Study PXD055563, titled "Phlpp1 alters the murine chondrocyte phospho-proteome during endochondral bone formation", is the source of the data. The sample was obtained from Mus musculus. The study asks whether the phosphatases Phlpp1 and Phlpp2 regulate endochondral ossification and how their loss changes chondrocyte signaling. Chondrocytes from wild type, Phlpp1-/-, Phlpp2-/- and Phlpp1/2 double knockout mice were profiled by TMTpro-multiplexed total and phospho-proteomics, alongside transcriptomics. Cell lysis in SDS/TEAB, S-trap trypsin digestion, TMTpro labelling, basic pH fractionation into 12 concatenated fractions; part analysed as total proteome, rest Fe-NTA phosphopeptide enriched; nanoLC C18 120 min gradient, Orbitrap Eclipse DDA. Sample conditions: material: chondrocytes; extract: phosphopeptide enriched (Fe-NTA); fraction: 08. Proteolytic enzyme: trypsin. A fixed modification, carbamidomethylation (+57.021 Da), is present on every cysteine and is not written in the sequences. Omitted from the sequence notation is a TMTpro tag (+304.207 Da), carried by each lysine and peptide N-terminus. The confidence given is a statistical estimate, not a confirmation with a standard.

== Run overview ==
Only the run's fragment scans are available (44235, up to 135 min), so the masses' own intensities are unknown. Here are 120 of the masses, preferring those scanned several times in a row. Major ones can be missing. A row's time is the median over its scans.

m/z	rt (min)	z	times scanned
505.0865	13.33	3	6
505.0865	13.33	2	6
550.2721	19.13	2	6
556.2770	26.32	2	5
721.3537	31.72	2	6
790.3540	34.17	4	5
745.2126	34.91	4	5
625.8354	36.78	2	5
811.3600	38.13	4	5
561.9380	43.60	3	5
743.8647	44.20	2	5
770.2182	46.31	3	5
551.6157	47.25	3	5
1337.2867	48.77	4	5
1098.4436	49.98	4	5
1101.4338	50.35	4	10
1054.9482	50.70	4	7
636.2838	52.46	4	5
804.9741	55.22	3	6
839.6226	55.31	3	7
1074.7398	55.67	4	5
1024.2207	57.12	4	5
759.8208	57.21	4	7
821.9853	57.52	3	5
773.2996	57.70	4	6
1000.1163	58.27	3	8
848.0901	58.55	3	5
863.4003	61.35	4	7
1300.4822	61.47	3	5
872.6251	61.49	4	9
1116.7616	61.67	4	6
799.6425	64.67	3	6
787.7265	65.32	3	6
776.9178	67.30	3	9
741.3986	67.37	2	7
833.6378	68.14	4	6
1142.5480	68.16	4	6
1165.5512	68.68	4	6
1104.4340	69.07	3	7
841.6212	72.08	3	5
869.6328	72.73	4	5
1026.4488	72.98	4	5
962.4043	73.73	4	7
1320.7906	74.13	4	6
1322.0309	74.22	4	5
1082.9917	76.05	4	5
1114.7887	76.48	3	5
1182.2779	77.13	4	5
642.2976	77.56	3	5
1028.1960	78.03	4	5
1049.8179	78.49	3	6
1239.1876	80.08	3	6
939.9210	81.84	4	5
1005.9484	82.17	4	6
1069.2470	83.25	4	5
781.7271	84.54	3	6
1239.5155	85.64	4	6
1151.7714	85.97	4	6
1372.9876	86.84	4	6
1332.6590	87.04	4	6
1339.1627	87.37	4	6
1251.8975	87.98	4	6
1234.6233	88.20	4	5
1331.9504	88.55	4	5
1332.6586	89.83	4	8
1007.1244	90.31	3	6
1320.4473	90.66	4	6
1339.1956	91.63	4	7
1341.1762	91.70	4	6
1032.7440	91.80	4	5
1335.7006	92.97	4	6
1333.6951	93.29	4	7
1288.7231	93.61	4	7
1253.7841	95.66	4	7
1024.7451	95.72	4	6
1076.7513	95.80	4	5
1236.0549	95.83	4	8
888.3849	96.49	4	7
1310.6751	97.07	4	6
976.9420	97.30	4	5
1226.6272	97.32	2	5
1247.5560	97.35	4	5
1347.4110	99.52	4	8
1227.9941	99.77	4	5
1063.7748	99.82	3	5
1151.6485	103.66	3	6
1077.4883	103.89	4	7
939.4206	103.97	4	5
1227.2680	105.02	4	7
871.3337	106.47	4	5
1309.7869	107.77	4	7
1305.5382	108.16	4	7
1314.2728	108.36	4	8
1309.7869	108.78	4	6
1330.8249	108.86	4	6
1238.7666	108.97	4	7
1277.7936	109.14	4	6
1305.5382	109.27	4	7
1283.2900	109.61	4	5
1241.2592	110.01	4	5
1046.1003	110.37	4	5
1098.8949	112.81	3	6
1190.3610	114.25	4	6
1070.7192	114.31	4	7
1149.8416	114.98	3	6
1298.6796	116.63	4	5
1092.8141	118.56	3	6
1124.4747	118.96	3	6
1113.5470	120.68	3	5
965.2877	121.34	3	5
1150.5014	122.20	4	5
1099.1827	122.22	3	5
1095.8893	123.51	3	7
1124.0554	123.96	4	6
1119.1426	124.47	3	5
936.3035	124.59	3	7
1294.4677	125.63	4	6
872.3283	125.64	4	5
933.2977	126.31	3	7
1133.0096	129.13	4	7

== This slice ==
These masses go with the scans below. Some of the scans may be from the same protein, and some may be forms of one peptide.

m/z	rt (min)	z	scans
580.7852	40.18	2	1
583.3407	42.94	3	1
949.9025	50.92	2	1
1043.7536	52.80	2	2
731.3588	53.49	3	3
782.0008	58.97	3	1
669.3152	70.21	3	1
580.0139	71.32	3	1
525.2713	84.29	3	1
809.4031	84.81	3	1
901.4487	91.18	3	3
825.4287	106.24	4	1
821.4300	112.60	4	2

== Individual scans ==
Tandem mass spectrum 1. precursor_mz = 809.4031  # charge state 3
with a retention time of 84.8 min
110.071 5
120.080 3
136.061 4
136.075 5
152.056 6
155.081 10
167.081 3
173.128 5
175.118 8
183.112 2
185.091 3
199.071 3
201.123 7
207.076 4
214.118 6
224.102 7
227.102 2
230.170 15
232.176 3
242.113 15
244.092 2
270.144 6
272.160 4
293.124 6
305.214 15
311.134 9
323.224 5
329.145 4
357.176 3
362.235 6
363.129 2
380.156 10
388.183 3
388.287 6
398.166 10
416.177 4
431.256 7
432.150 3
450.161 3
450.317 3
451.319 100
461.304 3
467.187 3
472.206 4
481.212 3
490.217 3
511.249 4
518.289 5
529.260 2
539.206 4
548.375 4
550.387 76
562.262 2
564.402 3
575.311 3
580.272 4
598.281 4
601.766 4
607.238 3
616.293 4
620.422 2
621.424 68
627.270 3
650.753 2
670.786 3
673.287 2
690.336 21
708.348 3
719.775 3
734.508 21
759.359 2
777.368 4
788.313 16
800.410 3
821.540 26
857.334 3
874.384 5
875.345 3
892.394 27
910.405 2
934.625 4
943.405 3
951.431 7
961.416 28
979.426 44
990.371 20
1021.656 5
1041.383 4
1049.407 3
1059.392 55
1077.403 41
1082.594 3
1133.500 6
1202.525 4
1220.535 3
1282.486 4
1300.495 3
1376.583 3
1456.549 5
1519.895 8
Sequence: GS(ph)SGDSDSPGSSSLSLAVK (more likely than not); GSS(ph)GDSDSPGSSSLSLAVK (less likely)
The fragments leave the site open.
From: SH3 and PX domain-containing protein 2A (Sh3pxd2a, O89032)
Peak labels (best match): y1 at 451.32 | y2 at 550.39 | y3 at 621.42 | y4 at 734.51 | y5 at 821.54 | y6 at 934.63 | y7 at 1021.66 | b1 at 362.24 | b4 at 673.29 | b5 at 788.31 | b6 at 875.35 | b7 at 990.37 | b8 at 1077.40 | b2-H3PO4 at 431.26 | b3-H3PO4 at 518.29 | b4-H3PO4 at 575.31 | b5-H3PO4 at 690.34 | b6-H3PO4 at 777.37 | b6-H2O at 857.33 | b7-H3PO4 at 892.39 | b8-H3PO4 at 979.43 | b8-H2O at 1059.39 | b10-H3PO4 at 1133.50 | b11-H3PO4 at 1220.54 | b11-H2O at 1300.50 | a8 at 1049.41 | int. PG at 155.08 | int. SP-H2O at 167.08 | int. SL-CO at 173.13 | int. SL-H2O at 183.11 | int. SP at 185.09 | int. SL at 201.12 | int. SPG-H2O at 224.10 | int. SPG at 242.11 | int. SLA at 272.16 | int. SPGS at 329.15 | int. PGSSS at 416.18 | int. PGSSSL at 529.26 | whole tag at 305.21

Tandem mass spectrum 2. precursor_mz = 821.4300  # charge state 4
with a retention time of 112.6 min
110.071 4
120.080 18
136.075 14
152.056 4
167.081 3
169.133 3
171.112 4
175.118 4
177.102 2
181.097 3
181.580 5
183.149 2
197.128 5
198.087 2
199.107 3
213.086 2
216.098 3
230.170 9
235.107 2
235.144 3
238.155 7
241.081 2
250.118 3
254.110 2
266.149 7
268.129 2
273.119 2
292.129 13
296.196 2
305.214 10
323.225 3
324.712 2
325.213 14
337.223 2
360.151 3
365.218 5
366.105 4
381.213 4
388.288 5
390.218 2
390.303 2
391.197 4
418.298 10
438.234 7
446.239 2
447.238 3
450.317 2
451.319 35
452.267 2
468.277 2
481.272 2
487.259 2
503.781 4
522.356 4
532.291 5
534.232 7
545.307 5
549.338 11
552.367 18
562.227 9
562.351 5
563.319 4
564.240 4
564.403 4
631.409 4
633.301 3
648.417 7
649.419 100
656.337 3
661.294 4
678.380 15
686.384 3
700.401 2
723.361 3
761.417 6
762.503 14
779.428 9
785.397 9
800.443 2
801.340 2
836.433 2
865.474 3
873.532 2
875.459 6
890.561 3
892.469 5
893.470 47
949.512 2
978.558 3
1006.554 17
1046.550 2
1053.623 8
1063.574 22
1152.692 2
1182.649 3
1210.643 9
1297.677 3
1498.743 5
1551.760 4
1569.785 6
Sequence: LMETNIGFSSNAPTS(ph)PVVYQLPTK (highly likely); LMETNIGFSSNAPT(ph)SPVVYQLPTK (less likely)
The fragments leave the site open.
From: MAX gene-associated protein (Mga, A2AWL7)
Peak labels (best match): y1 at 451.32 | y2 at 552.37 | y3 at 649.42 | y3++ at 325.21 | y4 at 762.50 | y5 at 890.56 | y6 at 1053.62 | y7 at 1152.69 | b1 at 418.30 | b2 at 549.34 | b3 at 678.38 | b4 at 779.43 | b5 at 893.47 | b6 at 1006.55 | b7 at 1063.57 | b8 at 1210.64 | b9 at 1297.68 | b11 at 1498.74 | b12 at 1569.79 | y3-H2O at 631.41 | y5-NH3 at 873.53 | b4-H2O at 761.42 | b5-H2O at 875.46 | b7-NH3 at 1046.55 | a1 at 390.30 | a5 at 865.47 | a6 at 978.56 | a8 at 1182.65 | int. PV-CO at 169.13 | int. IG at 171.11 | int. PT-H2O at 181.10 | int. PV at 197.13 | int. TN-H2O at 198.09 | int. PT at 199.11 | int. TN at 216.10 | int. FS at 235.11 | int. SNA at 273.12 | int. YQ at 292.13 | int. PVV at 296.20 | int. SSNA at 360.15 | int. PTS(ph) at 366.11 | int. VYQ at 391.20 | int. PTS(ph)PV at 562.23 | int. PTS(ph)PVV at 661.29 | int. PVVYQL at 700.40 | imm(F) at 120.08 | imm(Y) at 136.08 | whole tag at 305.21

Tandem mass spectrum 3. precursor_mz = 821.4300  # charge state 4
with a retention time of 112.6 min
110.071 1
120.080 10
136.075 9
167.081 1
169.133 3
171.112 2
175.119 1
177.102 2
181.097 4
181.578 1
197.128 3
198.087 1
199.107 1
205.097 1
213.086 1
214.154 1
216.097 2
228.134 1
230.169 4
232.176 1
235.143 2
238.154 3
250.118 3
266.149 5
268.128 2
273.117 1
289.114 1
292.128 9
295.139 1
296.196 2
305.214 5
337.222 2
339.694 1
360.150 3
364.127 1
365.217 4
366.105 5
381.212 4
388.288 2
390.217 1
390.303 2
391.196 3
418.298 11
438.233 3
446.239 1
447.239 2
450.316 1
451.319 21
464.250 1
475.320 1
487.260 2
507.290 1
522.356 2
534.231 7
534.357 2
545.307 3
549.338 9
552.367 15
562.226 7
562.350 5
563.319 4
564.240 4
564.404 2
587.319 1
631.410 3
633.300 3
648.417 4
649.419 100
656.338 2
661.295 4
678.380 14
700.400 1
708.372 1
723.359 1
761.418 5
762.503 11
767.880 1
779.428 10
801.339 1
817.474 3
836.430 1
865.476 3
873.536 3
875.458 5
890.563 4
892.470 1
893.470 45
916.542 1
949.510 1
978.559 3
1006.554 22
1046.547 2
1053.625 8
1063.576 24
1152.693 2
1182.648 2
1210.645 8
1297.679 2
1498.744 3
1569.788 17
Same precursor as scan 2 and at about the same time. Recurring here: scan 2's b12, y1, y2, y3, y4, y5, y6 and y7.
Sequence: LMETNIGFSSNAPTS(ph)PVVYQLPTK (highly likely); LMETNIGFSSNAPT(ph)SPVVYQLPTK (less likely)
The fragments leave the site open.
From: MAX gene-associated protein (Mga, A2AWL7)
Peak labels (best match): y1 at 451.32 | y2 at 552.37 | y3 at 649.42 | y4 at 762.50 | y5 at 890.56 | y6 at 1053.63 | y7 at 1152.69 | b1 at 418.30 | b2 at 549.34 | b3 at 678.38 | b4 at 779.43 | b5 at 893.47 | b6 at 1006.55 | b7 at 1063.58 | b8 at 1210.65 | b9 at 1297.68 | b11 at 1498.74 | b12 at 1569.79 | y2-H2O at 534.36 | y3-H2O at 631.41 | y5-NH3 at 873.54 | b4-H2O at 761.42 | b5-H2O at 875.46 | b7-NH3 at 1046.55 | a1 at 390.30 | a5 at 865.48 | a6 at 978.56 | a8 at 1182.65 | int. PV-CO at 169.13 | int. IG at 171.11 | int. GF-CO at 177.10 | int. PT-H2O at 181.10 | int. PV at 197.13 | int. TN-H2O at 198.09 | int. PT at 199.11 | int. GF at 205.10 | int. TN at 216.10 | int. NI at 228.13 | int. SNA at 273.12 | int. SSN at 289.11 | int. YQ at 292.13 | int. PVV at 296.20 | int. SSNA at 360.15 | int. S(ph)PV at 364.13 | int. PTS(ph) at 366.11 | int. VYQ at 391.20 | int. PTS(ph)PV at 562.23 | int. PVVYQ at 587.32 | int. PTS(ph)PVV at 661.30 | int. PVVYQL at 700.40 | imm(F) at 120.08 | imm(Y) at 136.08 | whole tag at 305.21

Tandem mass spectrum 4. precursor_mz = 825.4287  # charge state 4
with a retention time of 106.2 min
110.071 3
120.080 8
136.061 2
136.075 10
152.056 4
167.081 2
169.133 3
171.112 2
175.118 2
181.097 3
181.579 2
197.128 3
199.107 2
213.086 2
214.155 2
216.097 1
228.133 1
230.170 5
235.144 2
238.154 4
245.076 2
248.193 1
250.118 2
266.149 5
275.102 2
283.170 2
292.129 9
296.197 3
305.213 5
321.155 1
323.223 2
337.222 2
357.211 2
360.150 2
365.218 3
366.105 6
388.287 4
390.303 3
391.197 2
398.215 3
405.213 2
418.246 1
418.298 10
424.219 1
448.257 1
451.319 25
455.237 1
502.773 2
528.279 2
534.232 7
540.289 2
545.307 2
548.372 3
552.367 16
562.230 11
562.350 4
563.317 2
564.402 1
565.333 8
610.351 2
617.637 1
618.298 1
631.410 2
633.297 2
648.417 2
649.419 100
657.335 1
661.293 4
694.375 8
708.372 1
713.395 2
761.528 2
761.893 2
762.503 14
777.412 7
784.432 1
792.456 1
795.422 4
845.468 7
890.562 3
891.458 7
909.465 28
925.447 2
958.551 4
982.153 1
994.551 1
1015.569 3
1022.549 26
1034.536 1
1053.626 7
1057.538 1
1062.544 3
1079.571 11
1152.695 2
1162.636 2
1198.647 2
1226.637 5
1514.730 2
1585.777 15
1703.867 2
Against scan 2, the neutral mass is about 15.99 Da heavier. Recurring here: scan 2's b1, y1, y2, y3, y4, y5, y6 and y7. Moved by the same mass: that scan's b2 to 565.33, b3 to 694.38, b4 to 795.42, b5 to 909.47, b6 to 1022.55.
Sequence: LM(ox)ETNIGFSSNAPTS(ph)PVVYQLPTK (highly likely); LM(ox)ETNIGFSSNAPT(ph)SPVVYQLPTK (less likely)
The fragments leave the site open.
From: MAX gene-associated protein (Mga, A2AWL7)
Peak labels (best match): y1 at 451.32 | y2 at 552.37 | y3 at 649.42 | y4 at 762.50 | y5 at 890.56 | y6 at 1053.63 | y7 at 1152.70 | b1 at 418.30 | b2 at 565.33 | b3 at 694.38 | b4 at 795.42 | b5 at 909.47 | b6 at 1022.55 | b7 at 1079.57 | b8 at 1226.64 | b12 at 1585.78 | y3-H2O at 631.41 | b4-H2O at 777.41 | b5-CH4SO at 845.47 | b5-H2O at 891.46 | b6-CH4SO at 958.55 | b7-CH4SO at 1015.57 | b7-NH3 at 1062.54 | b8-CH4SO at 1162.64 | a1 at 390.30 | a6 at 994.55 | a8 at 1198.65 | int. PV-CO at 169.13 | int. IG at 171.11 | int. PT-H2O at 181.10 | int. PV at 197.13 | int. PT at 199.11 | int. TN at 216.10 | int. NI at 228.13 | int. YQ at 292.13 | int. PVV at 296.20 | int. SSNA at 360.15 | int. PTS(ph) at 366.11 | int. VYQ at 391.20 | int. YQL at 405.21 | int. PTS(ph)PV at 562.23 | int. PTS(ph)PVV at 661.29 | imm(F) at 120.08 | imm(Y) at 136.08 | whole tag at 305.21

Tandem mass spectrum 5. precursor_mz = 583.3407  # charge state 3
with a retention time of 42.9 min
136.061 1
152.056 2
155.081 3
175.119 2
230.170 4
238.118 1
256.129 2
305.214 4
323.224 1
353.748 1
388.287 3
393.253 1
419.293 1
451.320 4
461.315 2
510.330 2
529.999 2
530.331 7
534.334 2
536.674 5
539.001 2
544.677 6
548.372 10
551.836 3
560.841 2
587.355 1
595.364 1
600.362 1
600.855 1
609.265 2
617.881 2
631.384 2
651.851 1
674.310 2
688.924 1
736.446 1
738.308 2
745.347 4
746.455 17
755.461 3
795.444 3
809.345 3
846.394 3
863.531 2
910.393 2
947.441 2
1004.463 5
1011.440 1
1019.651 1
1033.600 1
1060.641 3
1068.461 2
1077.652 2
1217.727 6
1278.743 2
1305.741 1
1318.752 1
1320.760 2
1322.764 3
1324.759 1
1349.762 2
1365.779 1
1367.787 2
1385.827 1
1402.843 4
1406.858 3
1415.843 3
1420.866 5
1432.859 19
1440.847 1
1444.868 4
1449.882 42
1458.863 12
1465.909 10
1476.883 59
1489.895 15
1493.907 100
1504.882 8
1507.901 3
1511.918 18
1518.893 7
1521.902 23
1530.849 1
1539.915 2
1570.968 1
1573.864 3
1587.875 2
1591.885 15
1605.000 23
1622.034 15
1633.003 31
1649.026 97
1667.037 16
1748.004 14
Sequence: RTS(ph)TLTRPK (about even); RT(ph)STLTRPK (less likely)
The fragments leave the site open.
From: SH3 and PX domain-containing protein 2A (Sh3pxd2a, O89032)
Peak labels (best match): y1 at 451.32 | y2 at 548.37 | y6 at 1019.65 | y6++ at 510.33 | b1 at 461.32 | y8-H3PO4++ at 595.36 | b3-H3PO4 at 631.38 | b7-H3PO4++ at 551.84 | b8-H3PO4++ at 600.36 | prec at 1748.00 | whole tag at 305.21

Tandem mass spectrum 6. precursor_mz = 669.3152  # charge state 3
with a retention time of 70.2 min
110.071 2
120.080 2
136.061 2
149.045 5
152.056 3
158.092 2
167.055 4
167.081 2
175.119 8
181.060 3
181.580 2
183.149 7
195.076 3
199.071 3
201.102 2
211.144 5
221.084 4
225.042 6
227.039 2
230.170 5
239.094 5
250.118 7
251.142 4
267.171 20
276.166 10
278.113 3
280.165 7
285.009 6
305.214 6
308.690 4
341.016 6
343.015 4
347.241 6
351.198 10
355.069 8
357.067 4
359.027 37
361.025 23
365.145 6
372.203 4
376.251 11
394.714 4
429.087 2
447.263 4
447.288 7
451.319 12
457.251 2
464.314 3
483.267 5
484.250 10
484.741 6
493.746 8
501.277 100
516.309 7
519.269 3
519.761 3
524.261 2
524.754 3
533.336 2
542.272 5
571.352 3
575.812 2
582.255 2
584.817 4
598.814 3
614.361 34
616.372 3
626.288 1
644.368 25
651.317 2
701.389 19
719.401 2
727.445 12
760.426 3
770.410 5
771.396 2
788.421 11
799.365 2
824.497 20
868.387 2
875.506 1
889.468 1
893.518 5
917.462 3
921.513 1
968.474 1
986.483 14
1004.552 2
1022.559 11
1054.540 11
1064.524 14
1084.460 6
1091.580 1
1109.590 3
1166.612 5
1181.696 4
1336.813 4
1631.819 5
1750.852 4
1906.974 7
Sequence: AAS(ph)QGSES(ph)PLLPTQR (almost certain)
From: SH3 and PX domain-containing protein 2A (Sh3pxd2a, O89032)
Peak labels: y1 at 175.12 | y4 at 501.28 | y4++ at 251.14 | y5 at 614.36 | y6 at 727.45 | y7 at 824.50 | b1 at 376.25 | b2 at 447.29 | b5 at 799.37 | y1-NH3 at 158.09 | y4-H2O at 483.27 | y4-NH3 at 484.25 | y8-H3PO4 at 893.52 | y8-H3PO4++ at 447.26 | y9-H3PO4 at 1022.56 | y10-H3PO4 at 1109.59 | y11-H3PO4 at 1166.61 | b3-H3PO4 at 516.31 | b4-H3PO4 at 644.37 | b5-H3PO4 at 701.39 | b6-H3PO4 at 788.42 | b6-H2O at 868.39 | b7-H3PO4 at 917.46 | b8-H3PO4 at 1084.46 | int. PL-CO at 183.15 | int. PL at 211.14 | whole tag at 305.21

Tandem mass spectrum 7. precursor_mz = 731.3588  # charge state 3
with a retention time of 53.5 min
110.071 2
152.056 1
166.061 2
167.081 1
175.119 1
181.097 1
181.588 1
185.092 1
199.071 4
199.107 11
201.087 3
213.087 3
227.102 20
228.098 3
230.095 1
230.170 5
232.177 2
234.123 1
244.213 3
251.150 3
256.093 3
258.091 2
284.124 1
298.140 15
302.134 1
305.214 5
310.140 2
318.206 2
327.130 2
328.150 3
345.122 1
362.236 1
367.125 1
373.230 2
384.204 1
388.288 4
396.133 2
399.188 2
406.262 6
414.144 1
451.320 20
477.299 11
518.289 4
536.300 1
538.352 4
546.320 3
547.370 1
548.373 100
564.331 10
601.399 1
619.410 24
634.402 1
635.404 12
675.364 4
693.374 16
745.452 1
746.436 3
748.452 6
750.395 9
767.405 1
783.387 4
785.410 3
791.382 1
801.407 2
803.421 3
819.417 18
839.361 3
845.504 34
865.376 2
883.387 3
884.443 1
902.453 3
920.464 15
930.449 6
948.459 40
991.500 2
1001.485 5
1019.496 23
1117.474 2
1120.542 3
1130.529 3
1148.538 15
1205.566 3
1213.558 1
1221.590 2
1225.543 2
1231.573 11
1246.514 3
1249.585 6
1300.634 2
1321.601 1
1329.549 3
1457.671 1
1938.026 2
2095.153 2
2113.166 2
Sequence: TASEGS(ph)EAETPEAPK (almost certain)
From: La-related protein 7 (Larp7, Q05CL8)
Peak labels: y1 at 451.32 | y2 at 548.37 | y3 at 619.41 | y4 at 748.45 | y5 at 845.50 | b1 at 406.26 | b2 at 477.30 | b3 at 564.33 | b4 at 693.37 | b5 at 750.40 | b8 at 1117.47 | b9 at 1246.51 | y3-H2O at 601.40 | b3-H2O at 546.32 | b4-H2O at 675.36 | b6-H3PO4 at 819.42 | b7-H3PO4 at 948.46 | b8-H3PO4 at 1019.50 | b9-H3PO4 at 1148.54 | b10-H3PO4 at 1249.59 | b10-H2O at 1329.55 | int. TP-H2O at 181.10 | int. TP at 199.11 | int. EA at 201.09 | int. PE at 227.10 | int. AET-H2O at 284.12 | int. PEA at 298.14 | int. AET at 302.13 | int. ETP-H2O at 310.14 | int. ETP at 328.15 | int. AETP at 399.19 | whole tag at 305.21

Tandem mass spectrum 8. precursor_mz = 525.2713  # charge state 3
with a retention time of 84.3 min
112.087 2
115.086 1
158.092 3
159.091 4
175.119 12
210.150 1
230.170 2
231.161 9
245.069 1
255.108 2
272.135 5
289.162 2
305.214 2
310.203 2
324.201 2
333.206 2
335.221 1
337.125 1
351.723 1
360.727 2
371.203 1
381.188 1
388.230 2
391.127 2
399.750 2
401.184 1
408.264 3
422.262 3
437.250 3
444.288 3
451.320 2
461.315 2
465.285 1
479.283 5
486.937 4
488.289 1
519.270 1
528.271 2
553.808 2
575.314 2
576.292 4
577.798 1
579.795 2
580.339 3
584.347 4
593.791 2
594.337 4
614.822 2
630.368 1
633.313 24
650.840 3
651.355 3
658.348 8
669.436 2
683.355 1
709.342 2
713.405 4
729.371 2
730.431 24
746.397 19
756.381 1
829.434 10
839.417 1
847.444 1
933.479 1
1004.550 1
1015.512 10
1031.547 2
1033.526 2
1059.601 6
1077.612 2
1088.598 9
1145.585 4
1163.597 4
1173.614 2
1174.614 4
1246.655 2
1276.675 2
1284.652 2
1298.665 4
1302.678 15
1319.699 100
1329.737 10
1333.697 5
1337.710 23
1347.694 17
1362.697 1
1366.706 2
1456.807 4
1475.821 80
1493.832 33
Sequence: RWT(ph)LGGMVNR (almost certain)
From: SH3 and PX domain-containing protein 2A (Sh3pxd2a, O89032)
Peak labels: y1 at 175.12 | y2 at 289.16 | y3 at 388.23 | y4 at 519.27 | y5 at 576.29 | y6 at 633.31 | y7 at 746.40 | b1 at 461.32 | b1++ at 231.16 | b2++ at 324.20 | b6++ at 528.27 | b7++ at 593.79 | y1-NH3 at 158.09 | y2-NH3 at 272.14 | y3-NH3 at 371.20 | y7-NH3 at 729.37 | y8-H3PO4 at 829.43 | y9-H3PO4 at 1015.51 | b2-NH3 at 630.37 | b3-H3PO4 at 730.43 | b4-H3PO4++ at 422.26 | b6-H3PO4++ at 479.28 | b7-H3PO4 at 1088.60 | b8-H3PO4++ at 594.34 | b9-H3PO4++ at 651.36 | imm(R-NH3) at 112.09 | imm(W) at 159.09 | whole tag at 305.21

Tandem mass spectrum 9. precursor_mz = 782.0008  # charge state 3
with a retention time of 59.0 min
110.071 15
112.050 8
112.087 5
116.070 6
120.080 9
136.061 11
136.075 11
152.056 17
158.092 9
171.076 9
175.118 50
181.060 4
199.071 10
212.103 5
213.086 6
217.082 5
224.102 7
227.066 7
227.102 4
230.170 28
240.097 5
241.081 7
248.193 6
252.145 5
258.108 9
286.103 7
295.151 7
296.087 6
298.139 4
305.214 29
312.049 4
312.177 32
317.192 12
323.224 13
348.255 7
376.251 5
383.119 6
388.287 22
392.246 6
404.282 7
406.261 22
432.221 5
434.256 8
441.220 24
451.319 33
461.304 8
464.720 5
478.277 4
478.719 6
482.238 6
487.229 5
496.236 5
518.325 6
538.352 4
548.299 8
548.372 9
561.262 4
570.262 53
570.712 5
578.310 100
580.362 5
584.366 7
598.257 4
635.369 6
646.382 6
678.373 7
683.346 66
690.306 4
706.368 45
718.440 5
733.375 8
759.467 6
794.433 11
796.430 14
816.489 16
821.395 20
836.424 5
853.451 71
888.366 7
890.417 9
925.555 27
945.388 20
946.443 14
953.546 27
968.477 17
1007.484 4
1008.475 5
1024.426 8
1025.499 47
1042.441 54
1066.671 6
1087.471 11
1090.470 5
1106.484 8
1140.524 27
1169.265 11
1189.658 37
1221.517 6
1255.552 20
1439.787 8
Sequence: TGDQDS(ph)TDDGDGLLEEHR (more likely than not); TGDQDST(ph)DDGDGLLEEHR (less likely)
The fragments leave the site open.
From: SMC5-SMC6 complex localization factor protein 2 (Slf2, Q6P9P0)
Peak labels (best match): y1 at 175.12 | y2 at 312.18 | y3 at 441.22 | y4 at 570.26 | y5 at 683.35 | y6 at 796.43 | y7 at 853.45 | y8 at 968.48 | y9 at 1025.50 | y10 at 1140.52 | y11 at 1255.55 | b1 at 406.26 | b3 at 578.31 | b4 at 706.37 | b5 at 821.40 | y1-NH3 at 158.09 | y2-NH3 at 295.15 | y7-NH3 at 836.42 | y9-H2O at 1007.48 | y9-NH3 at 1008.48 | b6-H3PO4 at 890.42 | b8-H3PO4 at 1106.48 | b9-H3PO4 at 1221.52 | a4 at 678.37 | int. TD-H2O at 199.07 | int. TD at 217.08 | imm(H) at 110.07 | imm(R-NH3) at 112.09 | whole tag at 305.21

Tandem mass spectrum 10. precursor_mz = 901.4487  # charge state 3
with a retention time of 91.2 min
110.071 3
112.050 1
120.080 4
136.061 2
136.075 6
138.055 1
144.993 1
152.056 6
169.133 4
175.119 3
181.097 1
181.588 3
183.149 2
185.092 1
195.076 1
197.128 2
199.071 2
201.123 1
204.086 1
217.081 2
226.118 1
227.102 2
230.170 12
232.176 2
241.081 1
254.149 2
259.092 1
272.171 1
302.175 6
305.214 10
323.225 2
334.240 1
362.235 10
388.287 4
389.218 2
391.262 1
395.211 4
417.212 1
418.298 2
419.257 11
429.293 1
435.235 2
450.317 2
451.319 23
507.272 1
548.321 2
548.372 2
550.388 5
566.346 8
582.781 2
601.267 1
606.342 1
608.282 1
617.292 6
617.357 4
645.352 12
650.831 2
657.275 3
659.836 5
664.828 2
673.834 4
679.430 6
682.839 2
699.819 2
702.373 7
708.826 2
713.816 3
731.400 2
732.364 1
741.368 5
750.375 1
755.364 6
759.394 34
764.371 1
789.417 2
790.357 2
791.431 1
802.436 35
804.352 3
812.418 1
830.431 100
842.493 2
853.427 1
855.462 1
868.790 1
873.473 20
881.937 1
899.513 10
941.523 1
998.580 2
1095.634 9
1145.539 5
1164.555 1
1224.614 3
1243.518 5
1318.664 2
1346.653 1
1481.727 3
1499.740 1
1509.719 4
Sequence: SDRGSGQGDS(ph)LYPVGYLDK (highly likely)
From: ER membrane protein complex subunit 4 (Emc4, Q9CZX9)
Peak labels: y1 at 451.32 | y2 at 566.35 | y3 at 679.43 | y4 at 842.49 | y5 at 899.51 | y6 at 998.58 | y7 at 1095.63 | y7++ at 548.32 | b2 at 507.27 | b9 at 1164.56 | b9++ at 582.78 | b12++ at 804.35 | b5-H2O at 789.42 | b5-H2O++ at 395.21 | b10-H3PO4++ at 617.29 | b10-H2O++ at 657.28 | b11-H3PO4 at 1346.65 | b11-H3PO4++ at 673.83 | b11-H2O++ at 713.82 | b12-H3PO4 at 1509.72 | b12-H3PO4++ at 755.36 | b14-H3PO4++ at 853.43 | b15-H3PO4++ at 881.94 | prec-H3PO4+++ at 868.79 | int. PVG at 254.15 | int. YPVG at 417.21 | imm(Y) at 136.08 | whole tag at 305.21

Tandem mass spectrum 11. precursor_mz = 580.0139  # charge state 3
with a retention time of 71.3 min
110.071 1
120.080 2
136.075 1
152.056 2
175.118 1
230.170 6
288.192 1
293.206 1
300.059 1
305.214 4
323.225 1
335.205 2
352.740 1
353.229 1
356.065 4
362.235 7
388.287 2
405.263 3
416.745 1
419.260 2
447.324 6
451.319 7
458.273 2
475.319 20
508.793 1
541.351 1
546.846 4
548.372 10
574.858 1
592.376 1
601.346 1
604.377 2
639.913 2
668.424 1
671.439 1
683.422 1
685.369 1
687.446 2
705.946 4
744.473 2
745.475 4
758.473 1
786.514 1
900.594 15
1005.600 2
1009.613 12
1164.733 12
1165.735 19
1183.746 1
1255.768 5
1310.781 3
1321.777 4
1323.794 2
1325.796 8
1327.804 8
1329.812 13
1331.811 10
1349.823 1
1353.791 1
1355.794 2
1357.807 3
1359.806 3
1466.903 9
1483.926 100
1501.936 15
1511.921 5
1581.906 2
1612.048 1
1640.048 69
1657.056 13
Sequence: GIPVS(ph)PVRPK (almost certain)
From: SH3 and PX domain-containing protein 2A (Sh3pxd2a, O89032)
Peak labels: y1 at 451.32 | y2 at 548.37 | y3++ at 352.74 | y5 at 900.59 | b1 at 362.24 | b2 at 475.32 | b4 at 671.44 | y3-NH3 at 687.45 | y4-NH3 at 786.51 | y8-H3PO4 at 1165.74 | y9-H3PO4++ at 639.91 | b8-H3PO4++ at 546.85 | a2 at 447.32 | int. PVR at 353.23 | whole tag at 305.21

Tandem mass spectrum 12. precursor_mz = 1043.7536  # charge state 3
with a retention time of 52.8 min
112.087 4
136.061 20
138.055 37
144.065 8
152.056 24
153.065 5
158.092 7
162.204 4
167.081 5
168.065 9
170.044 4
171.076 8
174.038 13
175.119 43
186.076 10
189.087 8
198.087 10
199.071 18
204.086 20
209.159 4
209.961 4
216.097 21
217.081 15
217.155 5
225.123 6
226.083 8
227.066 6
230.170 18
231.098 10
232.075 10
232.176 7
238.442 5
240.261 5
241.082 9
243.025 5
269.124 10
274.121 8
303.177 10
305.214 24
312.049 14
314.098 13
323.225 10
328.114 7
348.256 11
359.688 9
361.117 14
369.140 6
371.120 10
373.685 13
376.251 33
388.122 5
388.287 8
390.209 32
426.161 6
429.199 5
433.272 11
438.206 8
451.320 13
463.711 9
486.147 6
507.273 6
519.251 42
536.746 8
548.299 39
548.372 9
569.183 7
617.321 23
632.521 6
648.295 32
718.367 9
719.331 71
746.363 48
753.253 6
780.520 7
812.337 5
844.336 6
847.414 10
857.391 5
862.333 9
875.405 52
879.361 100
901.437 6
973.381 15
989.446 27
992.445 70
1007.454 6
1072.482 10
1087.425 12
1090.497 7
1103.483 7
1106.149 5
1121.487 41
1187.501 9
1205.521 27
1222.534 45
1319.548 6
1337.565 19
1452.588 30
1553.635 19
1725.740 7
Sequence: AGDS(ph)EENTDTGNTDDTELCAEESQR via the M+1 peak (almost certain)
From: Isoform 5 of Formin-1 (Fmn1, Q05860-5)
Peak labels: y1 at 175.12 | y2 at 303.18 | y3 at 390.21 | y4 at 519.25 | y5 at 648.30 | y6 at 719.33 | y7 at 879.36 | y8 at 992.45 | y9 at 1121.49 | y10 at 1222.53 | y11 at 1337.57 | y12 at 1452.59 | y13 at 1553.64 | b1 at 376.25 | b2 at 433.27 | b3 at 548.30 | b5 at 844.34 | b6 at 973.38 | b7 at 1087.43 | y1-NH3 at 158.09 | y7-NH3 at 862.33 | y9-H2O at 1103.48 | y11-H2O at 1319.55 | b4-H3PO4 at 617.32 | b5-H3PO4 at 746.36 | b6-H3PO4 at 875.41 | b7-H3PO4 at 989.45 | b8-H3PO4 at 1090.50 | b9-H3PO4 at 1205.52 | a1 at 348.26 | int. TD-CO at 189.09 | int. NT-H2O at 198.09 | int. TD-H2O at 199.07 | int. NT at 216.10 | int. TD at 217.08 | int. TE at 231.10 | int. CA at 232.08 | int. LC at 274.12 | int. CAE at 361.12 | imm(R-NH3) at 112.09 | whole tag at 305.21

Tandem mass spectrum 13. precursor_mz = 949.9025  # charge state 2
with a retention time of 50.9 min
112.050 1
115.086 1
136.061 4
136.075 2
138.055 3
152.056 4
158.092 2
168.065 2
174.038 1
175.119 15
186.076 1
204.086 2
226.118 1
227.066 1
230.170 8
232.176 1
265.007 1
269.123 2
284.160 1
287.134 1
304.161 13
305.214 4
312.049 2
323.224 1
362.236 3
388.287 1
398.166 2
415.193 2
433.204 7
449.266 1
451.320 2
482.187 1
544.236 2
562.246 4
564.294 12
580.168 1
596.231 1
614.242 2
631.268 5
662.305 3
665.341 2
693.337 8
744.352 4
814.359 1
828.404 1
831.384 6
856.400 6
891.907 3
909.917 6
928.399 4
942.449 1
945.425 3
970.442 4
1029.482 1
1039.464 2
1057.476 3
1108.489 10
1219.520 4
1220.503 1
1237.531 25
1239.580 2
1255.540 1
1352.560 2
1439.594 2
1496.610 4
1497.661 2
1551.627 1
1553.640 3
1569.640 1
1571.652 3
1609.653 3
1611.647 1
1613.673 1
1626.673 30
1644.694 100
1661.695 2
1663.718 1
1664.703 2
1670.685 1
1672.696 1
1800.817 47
Sequence: GSDEYNSLS(ph)EEER (almost certain)
From: Probable RNA polymerase II nuclear localization protein SLC7A6OS (Slc7a6os, Q7TPE5)
Peak labels: y1 at 175.12 | y2 at 304.16 | y3 at 433.20 | y4 at 562.25 | b1 at 362.24 | b2 at 449.27 | b3 at 564.29 | b4 at 693.34 | b5 at 856.40 | b6 at 970.44 | b7 at 1057.48 | y1-NH3 at 158.09 | y2-NH3 at 287.13 | y3-H2O at 415.19 | y4-H2O at 544.24 | y5-H3PO4 at 631.27 | y6-H3PO4 at 744.35 | y7-H3PO4 at 831.38 | y8-H3PO4 at 945.43 | y9-H3PO4 at 1108.49 | y10-H3PO4 at 1237.53 | y11-H3PO4 at 1352.56 | y12-H3PO4 at 1439.59 | b7-H2O at 1039.46 | b9-H3PO4 at 1239.58 | b11-H3PO4 at 1497.66 | a4 at 665.34 | a5 at 828.40 | a6 at 942.45 | a7 at 1029.48 | imm(Y) at 136.08 | whole tag at 305.21

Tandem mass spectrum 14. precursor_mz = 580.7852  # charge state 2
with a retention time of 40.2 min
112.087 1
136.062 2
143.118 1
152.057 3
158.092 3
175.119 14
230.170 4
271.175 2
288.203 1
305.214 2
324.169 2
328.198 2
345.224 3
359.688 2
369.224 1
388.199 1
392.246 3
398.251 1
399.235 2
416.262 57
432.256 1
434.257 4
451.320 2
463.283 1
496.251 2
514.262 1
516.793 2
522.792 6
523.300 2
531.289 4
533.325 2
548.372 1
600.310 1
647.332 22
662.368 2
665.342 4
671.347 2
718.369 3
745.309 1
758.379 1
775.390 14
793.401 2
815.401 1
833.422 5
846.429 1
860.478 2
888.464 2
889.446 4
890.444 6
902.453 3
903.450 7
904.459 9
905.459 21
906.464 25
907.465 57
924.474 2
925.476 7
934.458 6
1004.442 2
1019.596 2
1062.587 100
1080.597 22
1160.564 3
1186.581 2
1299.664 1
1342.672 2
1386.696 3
Sequence: SAS(ph)DAGIR (almost certain)
From: SH3 and PX domain-containing protein 2A (Sh3pxd2a, O89032)
Peak labels: y1 at 175.12 | y2 at 288.20 | y3 at 345.22 | y4 at 416.26 | y5 at 531.29 | b1 at 392.25 | b2 at 463.28 | b4 at 745.31 | y1-NH3 at 158.09 | y2-NH3 at 271.18 | y3-NH3 at 328.20 | y4-H2O at 398.25 | y4-NH3 at 399.24 | y5-NH3 at 514.26 | y6-H3PO4 at 600.31 | y7-H3PO4 at 671.35 | b4-H3PO4 at 647.33 | b5-H3PO4 at 718.37 | b6-H3PO4 at 775.39 | prec at 1160.56 | imm(R-NH3) at 112.09 | whole tag at 305.21

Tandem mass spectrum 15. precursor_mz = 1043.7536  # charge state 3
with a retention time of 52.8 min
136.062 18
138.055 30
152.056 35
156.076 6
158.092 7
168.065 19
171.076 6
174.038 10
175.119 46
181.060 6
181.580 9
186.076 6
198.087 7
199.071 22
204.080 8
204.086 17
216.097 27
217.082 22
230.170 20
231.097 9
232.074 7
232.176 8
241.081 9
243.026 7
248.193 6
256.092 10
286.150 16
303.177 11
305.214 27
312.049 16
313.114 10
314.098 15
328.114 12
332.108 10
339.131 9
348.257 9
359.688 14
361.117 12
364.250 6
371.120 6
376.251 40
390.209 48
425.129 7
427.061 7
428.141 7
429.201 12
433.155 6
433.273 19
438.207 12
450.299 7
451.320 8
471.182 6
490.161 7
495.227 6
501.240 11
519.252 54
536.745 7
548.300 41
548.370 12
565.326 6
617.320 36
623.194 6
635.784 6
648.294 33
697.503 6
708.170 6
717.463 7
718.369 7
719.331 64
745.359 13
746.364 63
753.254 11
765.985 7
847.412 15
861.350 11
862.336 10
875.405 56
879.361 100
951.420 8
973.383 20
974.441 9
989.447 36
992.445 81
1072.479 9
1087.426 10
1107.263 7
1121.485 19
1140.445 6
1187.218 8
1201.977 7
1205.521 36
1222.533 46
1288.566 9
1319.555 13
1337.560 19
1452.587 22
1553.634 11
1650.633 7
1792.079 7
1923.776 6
Sequence: AGDS(ph)EENTDTGNTDDTELCAEESQR via the M+1 peak (almost certain)
From: Isoform 5 of Formin-1 (Fmn1, Q05860-5)
Peak labels: y1 at 175.12 | y2 at 303.18 | y3 at 390.21 | y4 at 519.25 | y5 at 648.29 | y6 at 719.33 | y7 at 879.36 | y8 at 992.45 | y9 at 1121.49 | y10 at 1222.53 | y11 at 1337.56 | y12 at 1452.59 | y13 at 1553.63 | b1 at 376.25 | b2 at 433.27 | b3 at 548.30 | b6 at 973.38 | b7 at 1087.43 | y1-NH3 at 158.09 | y2-NH3 at 286.15 | y4-H2O at 501.24 | y7-H2O at 861.35 | y7-NH3 at 862.34 | y8-H2O at 974.44 | y11-H2O at 1319.56 | b4-H3PO4 at 617.32 | b5-H3PO4 at 746.36 | b6-H3PO4 at 875.41 | b7-H3PO4 at 989.45 | b9-H3PO4 at 1205.52 | a1 at 348.26 | int. NT-H2O at 198.09 | int. TD-H2O at 199.07 | int. CA-CO at 204.08 | int. NT at 216.10 | int. TD at 217.08 | int. TE at 231.10 | int. CA at 232.07 | int. TDD-H2O at 314.10 | int. TDD at 332.11 | int. CAE at 361.12 | int. TDDT at 433.16 | int. CAEE at 490.16 | whole tag at 305.21

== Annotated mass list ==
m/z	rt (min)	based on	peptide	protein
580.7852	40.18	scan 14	SAS(ph)DAGIR	Sh3pxd2a
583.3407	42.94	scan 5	RTS(ph)TLTRPK (site uncertain)	Sh3pxd2a
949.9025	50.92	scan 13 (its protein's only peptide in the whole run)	GSDEYNSLS(ph)EEER	Slc7a6os (rests on one peptide)
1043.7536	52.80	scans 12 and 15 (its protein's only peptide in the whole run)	AGDS(ph)EENTDTGNTDDTELCAEESQR via the M+1 peak	Fmn1 (rests on one peptide)
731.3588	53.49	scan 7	TASEGS(ph)EAETPEAPK	Larp7
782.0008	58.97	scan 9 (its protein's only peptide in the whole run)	TGDQDS(ph)TDDGDGLLEEHR (site uncertain)	Slf2 (rests on one peptide)
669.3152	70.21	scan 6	AAS(ph)QGSES(ph)PLLPTQR	Sh3pxd2a
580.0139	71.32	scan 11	GIPVS(ph)PVRPK	Sh3pxd2a
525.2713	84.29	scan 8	RWT(ph)LGGMVNR	Sh3pxd2a
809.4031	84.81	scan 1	GS(ph)SGDSDSPGSSSLSLAVK (site uncertain)	Sh3pxd2a
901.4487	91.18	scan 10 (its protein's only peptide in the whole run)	SDRGSGQGDS(ph)LYPVGYLDK	Emc4 (rests on one peptide)
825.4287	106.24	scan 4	LM(ox)ETNIGFSSNAPTS(ph)PVVYQLPTK (site uncertain)	Mga
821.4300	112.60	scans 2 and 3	LMETNIGFSSNAPTS(ph)PVVYQLPTK (site uncertain)	Mga

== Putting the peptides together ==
- Scans 1, 5, 6, 8, 11 and 14: 6 peptides of SH3 and PX domain-containing protein 2A (Sh3pxd2a, O89032). These scans cover residues 254-263, 512-520, 636-654, 719-726, 1027-1041 and 1043-1052 of its 1124 residues.